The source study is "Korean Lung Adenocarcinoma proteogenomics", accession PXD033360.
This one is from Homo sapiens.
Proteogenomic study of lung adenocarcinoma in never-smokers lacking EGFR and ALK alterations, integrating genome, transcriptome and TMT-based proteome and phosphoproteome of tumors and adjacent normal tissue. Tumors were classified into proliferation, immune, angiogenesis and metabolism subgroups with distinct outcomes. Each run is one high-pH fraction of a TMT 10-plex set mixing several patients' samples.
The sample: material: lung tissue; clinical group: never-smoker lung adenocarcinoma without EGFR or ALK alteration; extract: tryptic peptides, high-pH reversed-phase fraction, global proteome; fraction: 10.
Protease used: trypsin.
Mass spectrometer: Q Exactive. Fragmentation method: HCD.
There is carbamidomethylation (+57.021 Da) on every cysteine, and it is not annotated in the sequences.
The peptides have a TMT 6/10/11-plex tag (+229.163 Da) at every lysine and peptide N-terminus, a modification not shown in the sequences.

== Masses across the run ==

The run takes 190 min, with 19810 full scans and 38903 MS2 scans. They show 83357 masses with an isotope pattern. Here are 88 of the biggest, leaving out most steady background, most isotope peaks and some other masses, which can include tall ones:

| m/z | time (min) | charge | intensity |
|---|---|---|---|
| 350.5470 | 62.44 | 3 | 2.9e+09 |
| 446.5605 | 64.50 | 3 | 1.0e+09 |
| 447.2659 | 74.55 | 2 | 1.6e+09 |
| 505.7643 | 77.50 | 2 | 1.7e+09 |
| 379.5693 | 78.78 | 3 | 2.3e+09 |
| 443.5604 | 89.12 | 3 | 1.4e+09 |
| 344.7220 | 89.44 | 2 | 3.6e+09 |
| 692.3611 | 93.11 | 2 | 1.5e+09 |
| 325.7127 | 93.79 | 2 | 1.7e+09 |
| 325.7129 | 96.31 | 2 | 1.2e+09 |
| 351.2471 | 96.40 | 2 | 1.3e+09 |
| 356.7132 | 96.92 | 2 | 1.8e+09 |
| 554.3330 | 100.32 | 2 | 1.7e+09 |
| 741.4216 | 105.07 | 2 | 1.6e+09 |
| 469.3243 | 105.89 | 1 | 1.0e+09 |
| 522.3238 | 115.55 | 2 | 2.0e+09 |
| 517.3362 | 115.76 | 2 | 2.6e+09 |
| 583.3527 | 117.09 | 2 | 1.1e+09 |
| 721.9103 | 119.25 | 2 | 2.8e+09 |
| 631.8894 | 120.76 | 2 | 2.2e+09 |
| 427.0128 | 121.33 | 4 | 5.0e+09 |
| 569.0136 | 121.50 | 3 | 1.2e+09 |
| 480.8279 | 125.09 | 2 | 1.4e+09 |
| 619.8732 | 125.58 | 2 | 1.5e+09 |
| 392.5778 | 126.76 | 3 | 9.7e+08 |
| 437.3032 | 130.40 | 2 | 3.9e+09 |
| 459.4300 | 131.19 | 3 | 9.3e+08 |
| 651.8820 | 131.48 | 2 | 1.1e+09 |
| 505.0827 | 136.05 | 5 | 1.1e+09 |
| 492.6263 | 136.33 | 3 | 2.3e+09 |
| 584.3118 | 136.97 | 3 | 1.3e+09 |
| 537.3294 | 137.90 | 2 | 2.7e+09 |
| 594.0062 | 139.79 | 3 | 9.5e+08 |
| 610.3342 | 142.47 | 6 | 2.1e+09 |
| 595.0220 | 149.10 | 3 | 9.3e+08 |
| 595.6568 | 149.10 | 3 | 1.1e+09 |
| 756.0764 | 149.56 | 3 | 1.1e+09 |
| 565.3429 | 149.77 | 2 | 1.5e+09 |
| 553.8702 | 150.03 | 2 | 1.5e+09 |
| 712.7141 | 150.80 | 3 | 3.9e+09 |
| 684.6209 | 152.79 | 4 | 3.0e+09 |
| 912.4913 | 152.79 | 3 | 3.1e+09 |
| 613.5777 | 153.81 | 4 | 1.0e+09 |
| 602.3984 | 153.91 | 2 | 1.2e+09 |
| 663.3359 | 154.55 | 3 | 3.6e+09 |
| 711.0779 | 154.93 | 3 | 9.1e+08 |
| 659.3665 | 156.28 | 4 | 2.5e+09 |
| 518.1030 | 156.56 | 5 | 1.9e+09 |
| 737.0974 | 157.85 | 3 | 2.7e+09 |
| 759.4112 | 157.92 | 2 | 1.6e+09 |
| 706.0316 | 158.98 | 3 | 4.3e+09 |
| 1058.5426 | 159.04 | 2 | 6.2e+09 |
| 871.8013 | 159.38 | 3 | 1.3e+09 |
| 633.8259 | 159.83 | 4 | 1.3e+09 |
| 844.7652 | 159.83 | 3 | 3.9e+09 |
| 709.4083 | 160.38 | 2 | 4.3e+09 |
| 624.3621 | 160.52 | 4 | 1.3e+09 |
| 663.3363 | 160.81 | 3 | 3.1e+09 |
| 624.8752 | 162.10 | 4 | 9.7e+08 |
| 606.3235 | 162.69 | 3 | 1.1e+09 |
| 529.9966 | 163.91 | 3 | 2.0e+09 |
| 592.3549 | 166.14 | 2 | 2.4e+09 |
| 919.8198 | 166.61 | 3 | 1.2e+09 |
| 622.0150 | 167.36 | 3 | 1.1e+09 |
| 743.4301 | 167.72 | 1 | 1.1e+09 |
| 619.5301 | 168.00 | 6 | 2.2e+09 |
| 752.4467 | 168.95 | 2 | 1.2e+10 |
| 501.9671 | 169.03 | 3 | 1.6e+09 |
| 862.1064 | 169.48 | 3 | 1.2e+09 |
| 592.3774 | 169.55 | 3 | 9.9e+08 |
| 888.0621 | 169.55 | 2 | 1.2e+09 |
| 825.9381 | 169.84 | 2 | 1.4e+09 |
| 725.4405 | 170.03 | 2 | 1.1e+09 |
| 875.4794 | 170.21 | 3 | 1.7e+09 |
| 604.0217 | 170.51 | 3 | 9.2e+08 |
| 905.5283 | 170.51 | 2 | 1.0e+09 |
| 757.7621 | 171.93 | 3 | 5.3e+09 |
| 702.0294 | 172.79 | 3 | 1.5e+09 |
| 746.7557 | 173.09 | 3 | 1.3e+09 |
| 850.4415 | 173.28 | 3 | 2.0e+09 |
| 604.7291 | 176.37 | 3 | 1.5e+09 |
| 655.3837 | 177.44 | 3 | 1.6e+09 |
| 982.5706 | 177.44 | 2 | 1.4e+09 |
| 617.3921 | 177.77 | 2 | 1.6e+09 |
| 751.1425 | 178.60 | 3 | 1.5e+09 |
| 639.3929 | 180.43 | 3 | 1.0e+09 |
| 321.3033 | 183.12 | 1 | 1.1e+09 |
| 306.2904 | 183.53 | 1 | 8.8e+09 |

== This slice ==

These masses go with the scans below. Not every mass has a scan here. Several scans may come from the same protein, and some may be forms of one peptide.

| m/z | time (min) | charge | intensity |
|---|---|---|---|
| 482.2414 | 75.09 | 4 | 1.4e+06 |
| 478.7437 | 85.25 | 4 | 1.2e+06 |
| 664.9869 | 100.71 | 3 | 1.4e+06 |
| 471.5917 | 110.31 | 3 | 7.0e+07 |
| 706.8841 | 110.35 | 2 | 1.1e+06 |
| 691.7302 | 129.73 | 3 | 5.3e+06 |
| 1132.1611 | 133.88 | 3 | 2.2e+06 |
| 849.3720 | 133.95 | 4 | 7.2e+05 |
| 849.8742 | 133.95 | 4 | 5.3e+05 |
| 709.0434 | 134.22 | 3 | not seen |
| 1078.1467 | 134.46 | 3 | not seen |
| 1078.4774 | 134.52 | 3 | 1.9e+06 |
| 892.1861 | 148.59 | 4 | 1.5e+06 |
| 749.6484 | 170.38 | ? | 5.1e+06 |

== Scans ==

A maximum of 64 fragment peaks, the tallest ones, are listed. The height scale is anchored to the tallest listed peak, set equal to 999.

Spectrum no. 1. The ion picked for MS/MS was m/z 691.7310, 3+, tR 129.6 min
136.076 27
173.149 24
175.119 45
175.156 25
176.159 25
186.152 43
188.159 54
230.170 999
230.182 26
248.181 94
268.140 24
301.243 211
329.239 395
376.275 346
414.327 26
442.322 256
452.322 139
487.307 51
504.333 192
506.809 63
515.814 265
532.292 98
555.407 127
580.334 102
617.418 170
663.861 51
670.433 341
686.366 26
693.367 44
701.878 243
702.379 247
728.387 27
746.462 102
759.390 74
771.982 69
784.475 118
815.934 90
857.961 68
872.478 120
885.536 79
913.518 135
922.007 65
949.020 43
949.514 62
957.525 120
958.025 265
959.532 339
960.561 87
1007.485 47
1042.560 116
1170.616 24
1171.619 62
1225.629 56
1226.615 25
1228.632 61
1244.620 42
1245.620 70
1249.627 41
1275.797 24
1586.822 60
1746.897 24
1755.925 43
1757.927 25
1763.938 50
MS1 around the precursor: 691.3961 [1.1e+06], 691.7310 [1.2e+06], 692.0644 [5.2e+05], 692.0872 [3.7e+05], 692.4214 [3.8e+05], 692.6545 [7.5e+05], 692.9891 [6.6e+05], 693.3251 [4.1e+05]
Ions assigned: 376.28: y1+ +K, 504.33: y2+ +Q, 617.42: y3+ +L, 746.46: y4+ +E, 515.81: y6++ +QR, 580.33: y7++ +E, 701.88: y9++ +NE, 759.39: y10++ +D, 815.93: y11++ +L, 872.48: y12++ +I, 329.24: b1+ +V, 442.32: b2+ +I, 555.41: b3+ +L, 670.43: b4+ +D, 784.48: b5+ +N, 913.52: b6+ +E, 1042.56: b7+ +E, 1170.62: b8+ +Q, 663.86: b9++ +R, 728.39: b10++ +E, 487.31: y2-NH3+, 885.54: y5-NH3+, 506.81: y6-H2O++, 693.37: y9-NH3++, 301.24: a1+, 414.33: a2+, 230.17: intact tag, 702.38: y9++ M+1, 1171.62: b8+ M+1
Peptide matches:
#1 VILDNEEQRELQK picked at isotope +1: high

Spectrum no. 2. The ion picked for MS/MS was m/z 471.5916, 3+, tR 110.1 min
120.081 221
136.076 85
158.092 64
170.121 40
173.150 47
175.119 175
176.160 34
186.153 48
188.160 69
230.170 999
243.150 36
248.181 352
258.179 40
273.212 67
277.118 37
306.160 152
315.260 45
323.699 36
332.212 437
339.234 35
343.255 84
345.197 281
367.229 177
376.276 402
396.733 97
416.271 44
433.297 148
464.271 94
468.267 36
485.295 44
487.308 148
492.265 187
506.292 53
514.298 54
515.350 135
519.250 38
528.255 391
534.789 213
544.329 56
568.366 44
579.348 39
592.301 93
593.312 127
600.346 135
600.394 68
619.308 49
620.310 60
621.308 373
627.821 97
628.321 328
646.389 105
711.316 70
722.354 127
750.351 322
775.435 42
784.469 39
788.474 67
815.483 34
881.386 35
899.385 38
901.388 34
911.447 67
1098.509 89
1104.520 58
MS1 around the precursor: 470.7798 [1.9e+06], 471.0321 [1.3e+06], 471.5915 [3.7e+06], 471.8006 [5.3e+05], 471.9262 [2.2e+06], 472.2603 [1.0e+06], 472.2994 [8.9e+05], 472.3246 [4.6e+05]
Ions assigned: 376.28: y1+ +K, 332.21: y3++ +MR, 396.73: y4++ +E, 534.79: y6++ +FE, 345.20: b1+ +D, 492.27: b2+ +F, 621.31: b3+ +E, 750.35: b4+ +E, 881.39: b5+ +M, 519.25: b6++ +R, 515.35: y2-NH3+, 258.18: y2-NH3++, 646.39: y3-NH3+, 323.70: y3-NH3++, 775.44: y4-NH3+, 464.27: a2+, 593.31: a3+, 722.35: a4+, 120.08: imm(F), 230.17: intact tag
Peptide matches:
#1 DFEEMRK: fairly high

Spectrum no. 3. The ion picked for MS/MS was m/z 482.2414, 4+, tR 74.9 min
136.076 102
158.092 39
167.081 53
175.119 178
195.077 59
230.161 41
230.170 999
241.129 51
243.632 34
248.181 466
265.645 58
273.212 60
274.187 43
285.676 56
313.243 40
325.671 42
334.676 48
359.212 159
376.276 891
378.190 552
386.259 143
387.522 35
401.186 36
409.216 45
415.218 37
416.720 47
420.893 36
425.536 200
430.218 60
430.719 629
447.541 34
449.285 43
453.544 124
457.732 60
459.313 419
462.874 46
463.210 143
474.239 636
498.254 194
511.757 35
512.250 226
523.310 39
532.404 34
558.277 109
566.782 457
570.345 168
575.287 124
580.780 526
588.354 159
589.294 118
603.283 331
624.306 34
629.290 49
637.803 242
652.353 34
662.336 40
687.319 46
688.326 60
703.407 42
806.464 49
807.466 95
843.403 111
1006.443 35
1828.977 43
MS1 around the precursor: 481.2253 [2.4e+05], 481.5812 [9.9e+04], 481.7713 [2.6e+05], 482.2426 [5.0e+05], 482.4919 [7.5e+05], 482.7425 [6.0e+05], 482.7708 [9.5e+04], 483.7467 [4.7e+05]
Ions assigned: 376.28: y1+ +K, 523.31: y2+ +M[Oxidation], 652.35: y3+ +E, 662.34: y8++, 359.21: b1+ +E, 474.24: b2+ +D, 603.28: b3+ +E, 430.72: b5++ +TR, 512.25: b6++ +Y, 580.78: b7++ +H, 387.52: b7+++, 637.80: b8++ +N, 425.54: b8+++, 459.31: y2-CH4SO+, 588.35: y3-CH4SO+, 843.40: b5-NH3+, 629.29: b8-NH3++, 575.29: a3+, 558.28: TRYH internal, 136.08: imm(Y), 230.17: intact tag
Peptide matches:
#1 EDETRYHNEM[Oxidation]K: high

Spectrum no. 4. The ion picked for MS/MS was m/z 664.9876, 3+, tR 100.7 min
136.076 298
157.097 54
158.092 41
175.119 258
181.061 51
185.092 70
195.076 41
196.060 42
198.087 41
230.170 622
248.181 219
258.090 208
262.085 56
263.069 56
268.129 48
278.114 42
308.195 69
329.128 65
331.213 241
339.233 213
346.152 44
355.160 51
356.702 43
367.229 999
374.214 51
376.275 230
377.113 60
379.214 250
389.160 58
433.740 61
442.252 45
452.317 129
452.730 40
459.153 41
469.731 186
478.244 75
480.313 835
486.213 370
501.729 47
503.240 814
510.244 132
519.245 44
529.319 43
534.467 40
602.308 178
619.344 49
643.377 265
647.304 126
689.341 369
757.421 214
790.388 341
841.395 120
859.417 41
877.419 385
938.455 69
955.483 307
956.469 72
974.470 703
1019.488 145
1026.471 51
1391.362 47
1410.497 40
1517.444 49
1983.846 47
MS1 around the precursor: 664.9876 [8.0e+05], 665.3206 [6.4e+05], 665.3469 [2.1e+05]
Ions assigned: 175.12: y1+ +R, 503.24: y4+ +PCA, 602.31: y5+ +V, 689.34: y6+ +S, 790.39: y7+ +T, 877.42: y8+ +S, 974.47: y9+ +P, 367.23: b1+ +H, 480.31: b2+ +I, 643.38: b3+ +Y, 757.42: b4+ +N, 379.21: b4++, 452.73: b5++ +M[Oxidation], 1019.49: b6+ +D, 510.24: b6++, 158.09: y1-NH3+, 389.16: y3-NH3+, 486.21: y4-NH3+, 859.42: y8-H2O+, 956.47: y9-H2O+, 955.48: b6-CH4SO+, 501.73: b6-NH3++, 339.23: a1+, 452.32: a2+, 157.10: PS-CO internal, 185.09: PS internal, 258.09: PC internal, 262.09: NM[Oxidation] internal, 263.07: M[Oxidation]D internal, 278.11: YN internal, 329.13: PCA internal, 377.11: NM[Oxidation]D internal, 136.08: imm(Y), 230.17: intact tag
Peptide matches:
#1 HIYNM[Oxidation]DPSTSVPCAR: high

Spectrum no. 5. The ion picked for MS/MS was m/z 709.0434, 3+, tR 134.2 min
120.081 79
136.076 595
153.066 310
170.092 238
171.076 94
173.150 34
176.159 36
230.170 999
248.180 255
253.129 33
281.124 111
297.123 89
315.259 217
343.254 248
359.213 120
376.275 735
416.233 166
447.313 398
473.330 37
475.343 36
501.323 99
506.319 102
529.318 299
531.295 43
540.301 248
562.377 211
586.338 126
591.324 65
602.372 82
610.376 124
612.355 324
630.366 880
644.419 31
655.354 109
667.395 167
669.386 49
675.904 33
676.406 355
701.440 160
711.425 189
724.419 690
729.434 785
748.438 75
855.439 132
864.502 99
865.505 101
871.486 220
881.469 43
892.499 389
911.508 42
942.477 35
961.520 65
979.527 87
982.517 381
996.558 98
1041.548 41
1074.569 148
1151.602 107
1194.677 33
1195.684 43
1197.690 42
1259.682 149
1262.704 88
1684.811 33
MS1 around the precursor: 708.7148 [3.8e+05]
Ions assigned: 376.28: y1+ +K, 447.31: y2+ +A, 610.38: y3+ +Y, 667.40: y4+ +G, 724.42: y5+ +G, 871.49: y6+ +F, 855.44: y13++, 359.21: b1+ +E, 416.23: b2+ +G, 529.32: b3+ +I, 630.37: b4+ +T, 729.43: b5+ +V, 892.50: b6+ +Y, 979.53: b7+ +S, 982.52: y7-NH3+, 612.36: b4-H2O+, 711.43: b5-H2O+, 961.52: b7-H2O+, 501.32: a3+, 602.37: a4+, 701.44: a5+, 864.50: a6+, 120.08: imm(F), 136.08: imm(Y), 230.17: intact tag, 865.51: a6+ M+1
Peptide matches:
#1 EGITVYSM[Oxidation]QFGGYAK: fairly high

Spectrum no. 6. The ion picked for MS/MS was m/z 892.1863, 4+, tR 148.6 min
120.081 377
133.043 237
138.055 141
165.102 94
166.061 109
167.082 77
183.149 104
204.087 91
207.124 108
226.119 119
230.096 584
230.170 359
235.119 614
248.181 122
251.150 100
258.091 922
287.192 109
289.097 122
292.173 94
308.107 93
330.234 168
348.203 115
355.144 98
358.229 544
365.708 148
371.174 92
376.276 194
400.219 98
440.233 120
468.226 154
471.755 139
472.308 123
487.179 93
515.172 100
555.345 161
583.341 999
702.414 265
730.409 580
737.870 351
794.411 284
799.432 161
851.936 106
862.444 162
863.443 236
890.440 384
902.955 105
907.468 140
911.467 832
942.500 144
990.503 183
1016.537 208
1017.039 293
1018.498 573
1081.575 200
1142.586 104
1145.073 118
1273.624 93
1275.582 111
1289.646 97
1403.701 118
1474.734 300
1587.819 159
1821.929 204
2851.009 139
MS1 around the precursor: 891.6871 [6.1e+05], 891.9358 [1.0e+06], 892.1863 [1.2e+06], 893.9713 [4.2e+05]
Ions assigned: 376.28: y1+ +K, 942.50: y5+, 471.76: y5++, 1142.59: y7+ +AE, 1289.65: y8+ +F, 1403.70: y9+ +N, 1474.73: y10+ +A, 737.87: y10++, 1587.82: y11+ +L, 794.41: y11++, 1821.93: y13+ +PH, 911.47: y13++, 1016.54: y15++ +PL, 1145.07: y17++ +PC, 1273.62: y19++ +PC, 287.19: b1+ +G, 358.23: b2+ +A, 583.34: b4+ +PQ, 730.41: b5+ +F, 890.44: b6+ +C, 1018.50: b7+ +Q, 1275.58: b9+ +PC, 902.96: y13-NH3++, 330.23: a2+, 555.35: a4+, 702.41: a5+, 862.44: a6+, 990.50: a7+, 207.12: PH-CO internal, 226.12: PQ internal, 230.10: PC-CO internal, 235.12: PH internal, 251.15: HL internal, 258.09: PC internal, 289.10: CQ internal, 308.11: FC internal, 348.20: LPH internal, 355.14: PCP internal, 371.17: CPL internal, 468.23: PCPL internal, 515.17: PCPC internal, 120.08: imm(F), 133.04: imm(C(cam)), 230.17: intact tag, 863.44: a6+ M+1, 1017.04: y15++ M+1
Peptide matches:
#1 GAPQFCQPCPCPLPHLANFAESCYRK picked at isotope +2: high

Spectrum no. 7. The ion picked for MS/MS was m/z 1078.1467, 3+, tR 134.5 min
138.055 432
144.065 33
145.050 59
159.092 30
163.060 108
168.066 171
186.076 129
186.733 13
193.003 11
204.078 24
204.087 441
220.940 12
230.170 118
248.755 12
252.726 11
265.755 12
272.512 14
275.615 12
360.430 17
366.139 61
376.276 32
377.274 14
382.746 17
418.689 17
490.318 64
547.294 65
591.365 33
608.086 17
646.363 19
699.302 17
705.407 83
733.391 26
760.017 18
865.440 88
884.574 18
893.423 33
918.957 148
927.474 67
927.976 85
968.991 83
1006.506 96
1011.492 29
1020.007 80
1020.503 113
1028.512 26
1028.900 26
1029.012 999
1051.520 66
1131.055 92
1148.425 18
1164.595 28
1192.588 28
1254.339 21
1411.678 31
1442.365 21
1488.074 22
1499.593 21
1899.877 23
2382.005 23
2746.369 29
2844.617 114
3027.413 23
Ions assigned: 376.28: y1+ +K, 490.32: y2+ +N, 591.37: y3+ +T, 705.41: y4+ +N, 865.44: y5+ +C, 1051.52: y6+ +W, 1164.60: y7+ +L, 1411.68: y9+ +SC, 138.06: ox HexNAc fragment, 144.07: ox HexNAc fragment, 168.07: ox HexNAc-2H2O, 186.08: ox HexNAc-H2O, 204.09: ox HexNAc, 366.14: ox HexHexNAc, 927.47: Y0++, 1029.01: Y1++, 159.09: imm(W), 230.17: intact tag, 927.98: Y0++ M+1
Peptide matches:
#1 N[Glycan:HexNAc2Hex6]VSCLWCNTNK: fairly high

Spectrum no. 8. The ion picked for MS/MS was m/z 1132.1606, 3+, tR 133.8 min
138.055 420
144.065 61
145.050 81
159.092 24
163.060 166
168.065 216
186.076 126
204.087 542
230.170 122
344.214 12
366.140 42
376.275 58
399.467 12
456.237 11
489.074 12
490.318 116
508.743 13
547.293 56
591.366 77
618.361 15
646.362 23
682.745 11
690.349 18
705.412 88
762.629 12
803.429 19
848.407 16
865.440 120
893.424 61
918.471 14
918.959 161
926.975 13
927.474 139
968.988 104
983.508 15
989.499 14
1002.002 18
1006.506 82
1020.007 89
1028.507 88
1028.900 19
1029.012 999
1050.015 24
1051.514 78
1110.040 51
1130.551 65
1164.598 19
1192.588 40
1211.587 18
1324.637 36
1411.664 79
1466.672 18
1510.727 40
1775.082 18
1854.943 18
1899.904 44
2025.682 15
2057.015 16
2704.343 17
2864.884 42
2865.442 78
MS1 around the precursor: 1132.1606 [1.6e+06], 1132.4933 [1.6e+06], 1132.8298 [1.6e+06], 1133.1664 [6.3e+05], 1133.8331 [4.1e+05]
Ions assigned: 376.28: y1+ +K, 490.32: y2+ +N, 591.37: y3+ +T, 705.41: y4+ +N, 865.44: y5+ +C, 1051.51: y6+ +W, 1164.60: y7+ +L, 1324.64: y8+ +C, 1411.66: y9+ +S, 1510.73: y10+ +V, 344.21: b1+ +N, 690.35: b4+ +VSC, 803.43: b5+ +L, 989.50: b6+ +W, 848.41: y5-NH3+, 138.06: ox HexNAc fragment, 144.07: ox HexNAc fragment, 168.07: ox HexNAc-2H2O, 186.08: ox HexNAc-H2O, 204.09: ox HexNAc, 366.14: ox HexHexNAc, 927.47: Y0++, 1029.01: Y1++, 1130.55: Y2++, 1211.59: Y3++, 2057.02: Y1+, 159.09: imm(W), 230.17: intact tag
Peptide matches:
#1 N[Glycan:HexNAc2Hex7]VSCLWCNTNK: fairly high

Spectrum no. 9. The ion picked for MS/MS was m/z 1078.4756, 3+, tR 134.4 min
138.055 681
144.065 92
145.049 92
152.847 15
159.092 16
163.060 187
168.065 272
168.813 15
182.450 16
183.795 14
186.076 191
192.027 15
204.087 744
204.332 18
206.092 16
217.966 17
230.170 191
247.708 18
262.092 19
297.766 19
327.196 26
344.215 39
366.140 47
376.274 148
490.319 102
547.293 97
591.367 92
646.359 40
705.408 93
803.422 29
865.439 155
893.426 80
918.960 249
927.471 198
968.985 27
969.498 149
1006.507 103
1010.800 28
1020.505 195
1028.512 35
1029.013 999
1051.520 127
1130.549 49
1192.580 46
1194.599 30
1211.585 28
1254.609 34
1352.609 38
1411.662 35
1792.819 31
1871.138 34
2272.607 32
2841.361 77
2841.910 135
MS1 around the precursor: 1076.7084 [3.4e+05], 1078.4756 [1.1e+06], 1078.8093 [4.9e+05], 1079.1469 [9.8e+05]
Ions assigned: 376.27: y1+ +K, 490.32: y2+ +N, 591.37: y3+ +T, 705.41: y4+ +N, 865.44: y5+ +C, 1051.52: y6+ +W, 1411.66: y9+ +SCL, 344.22: b1+ +N, 803.42: b5+, 138.06: ox HexNAc fragment, 144.07: ox HexNAc fragment, 168.07: ox HexNAc-2H2O, 186.08: ox HexNAc-H2O, 204.09: ox HexNAc, 366.14: ox HexHexNAc, 927.47: Y0++, 1029.01: Y1++, 1130.55: Y2++, 1211.59: Y3++, 159.09: imm(W), 230.17: intact tag
Peptide matches:
#1 N[Glycan:HexNAc2Hex6]VSCLWCNTNK picked at isotope +1: fairly high

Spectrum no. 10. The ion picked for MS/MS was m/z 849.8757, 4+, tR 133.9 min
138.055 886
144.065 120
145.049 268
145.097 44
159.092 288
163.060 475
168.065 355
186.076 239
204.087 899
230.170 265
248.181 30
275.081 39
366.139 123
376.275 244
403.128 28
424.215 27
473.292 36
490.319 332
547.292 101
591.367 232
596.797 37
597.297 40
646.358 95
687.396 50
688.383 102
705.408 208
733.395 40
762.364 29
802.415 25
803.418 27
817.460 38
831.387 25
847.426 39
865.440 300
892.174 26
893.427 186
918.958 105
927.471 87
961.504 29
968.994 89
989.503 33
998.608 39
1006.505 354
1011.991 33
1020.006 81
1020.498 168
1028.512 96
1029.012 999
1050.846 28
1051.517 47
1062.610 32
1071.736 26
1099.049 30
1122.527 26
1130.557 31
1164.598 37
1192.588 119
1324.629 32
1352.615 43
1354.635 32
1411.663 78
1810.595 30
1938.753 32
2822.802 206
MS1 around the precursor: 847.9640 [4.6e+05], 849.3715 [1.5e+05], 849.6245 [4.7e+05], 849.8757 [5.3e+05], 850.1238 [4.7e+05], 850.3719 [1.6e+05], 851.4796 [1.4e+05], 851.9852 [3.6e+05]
Ions assigned: 376.28: y1+ +K, 490.32: y2+ +N, 591.37: y3+ +T, 705.41: y4+ +N, 865.44: y5+ +C, 1051.52: y6+ +W, 1164.60: y7+ +L, 1324.63: y8+ +C, 1411.66: y9+ +S, 803.42: b5+, 989.50: b6+ +W, 473.29: y2-NH3+, 687.40: y4-H2O+, 688.38: y4-NH3+, 847.43: y5-H2O+, 424.22: y5-H2O++, 961.50: a6+, 138.06: ox HexNAc fragment, 144.07: ox HexNAc fragment, 168.07: ox HexNAc-2H2O, 186.08: ox HexNAc-H2O, 204.09: ox HexNAc, 366.14: ox HexHexNAc, 927.47: Y0++, 1029.01: Y1++, 1130.56: Y2++, 275.08: CN internal, 159.09: imm(W), 230.17: intact tag
Peptide matches:
#1 N[Glycan:HexNAc2Hex7]VSCLWCNTNK picked at isotope +2: fairly high

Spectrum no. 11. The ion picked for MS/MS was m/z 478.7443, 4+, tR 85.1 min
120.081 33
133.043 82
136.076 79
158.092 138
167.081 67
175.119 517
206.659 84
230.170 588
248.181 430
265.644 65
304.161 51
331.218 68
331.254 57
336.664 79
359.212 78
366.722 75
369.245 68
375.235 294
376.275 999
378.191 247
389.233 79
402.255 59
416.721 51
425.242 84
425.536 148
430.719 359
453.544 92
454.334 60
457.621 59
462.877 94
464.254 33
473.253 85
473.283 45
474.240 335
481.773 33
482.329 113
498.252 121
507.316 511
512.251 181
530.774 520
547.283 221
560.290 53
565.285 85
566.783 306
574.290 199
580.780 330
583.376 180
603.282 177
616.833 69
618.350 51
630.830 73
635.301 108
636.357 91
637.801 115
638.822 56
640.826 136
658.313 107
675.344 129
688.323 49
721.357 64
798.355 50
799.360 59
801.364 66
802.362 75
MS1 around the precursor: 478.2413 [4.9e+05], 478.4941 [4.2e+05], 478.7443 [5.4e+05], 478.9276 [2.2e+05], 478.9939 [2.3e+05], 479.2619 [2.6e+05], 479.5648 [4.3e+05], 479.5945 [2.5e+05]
Ions assigned: 376.28: y1+ +K, 507.32: y2+ +M, 636.36: y3+ +E, 359.21: b1+ +E, 474.24: b2+ +D, 603.28: b3+ +E, 430.72: b5++ +TR, 512.25: b6++ +Y, 580.78: b7++ +H, 637.80: b8++ +N, 425.54: b8+++, 618.35: y3-H2O+, 331.22: a1+, 136.08: imm(Y), 230.17: intact tag
Peptide matches:
#1 EDETRYHNEMK picked at isotope +2: high

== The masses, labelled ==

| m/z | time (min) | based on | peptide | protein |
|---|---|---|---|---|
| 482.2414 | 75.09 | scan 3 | EDETRYHNEM[Oxidation]K | TFAM |
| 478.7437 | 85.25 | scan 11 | EDETRYHNEMK picked at isotope +2 | TFAM |
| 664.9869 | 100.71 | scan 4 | HIYNM[Oxidation]DPSTSVPCAR | LAMA4 |
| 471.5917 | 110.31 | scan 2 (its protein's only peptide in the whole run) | DFEEMRK | COX6C (rests on one peptide) |
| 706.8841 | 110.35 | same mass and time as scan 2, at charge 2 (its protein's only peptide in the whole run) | DFEEMRK | COX6C (rests on one peptide) |
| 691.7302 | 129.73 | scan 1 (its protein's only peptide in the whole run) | VILDNEEQRELQK picked at isotope +1 | TRIM22 (rests on one peptide) |
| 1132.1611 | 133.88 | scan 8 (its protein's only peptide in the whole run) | N[Glycan:HexNAc2Hex7]VSCLWCNTNK | PTTG1IP (rests on one peptide) |
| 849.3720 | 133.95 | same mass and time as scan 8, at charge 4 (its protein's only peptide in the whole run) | N[Glycan:HexNAc2Hex7]VSCLWCNTNK | PTTG1IP (rests on one peptide) |
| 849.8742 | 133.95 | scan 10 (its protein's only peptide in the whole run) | N[Glycan:HexNAc2Hex7]VSCLWCNTNK picked at isotope +2 | PTTG1IP (rests on one peptide) |
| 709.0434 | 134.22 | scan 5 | EGITVYSM[Oxidation]QFGGYAK | HEBP1 |
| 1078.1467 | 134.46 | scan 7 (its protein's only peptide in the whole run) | N[Glycan:HexNAc2Hex6]VSCLWCNTNK | PTTG1IP (rests on one peptide) |
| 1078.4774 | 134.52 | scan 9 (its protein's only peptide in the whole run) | N[Glycan:HexNAc2Hex6]VSCLWCNTNK picked at isotope +1 | PTTG1IP (rests on one peptide) |
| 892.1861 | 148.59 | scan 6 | GAPQFCQPCPCPLPHLANFAESCYRK picked at isotope +2 | LAMA4 |
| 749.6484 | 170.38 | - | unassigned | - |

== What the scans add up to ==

- Scans 4 and 6: 2 peptides of Laminin subunit alpha-4 (LAMA4, Q16363). These scans cover residues 124-149 and 1023-1037 of its 1823 residues.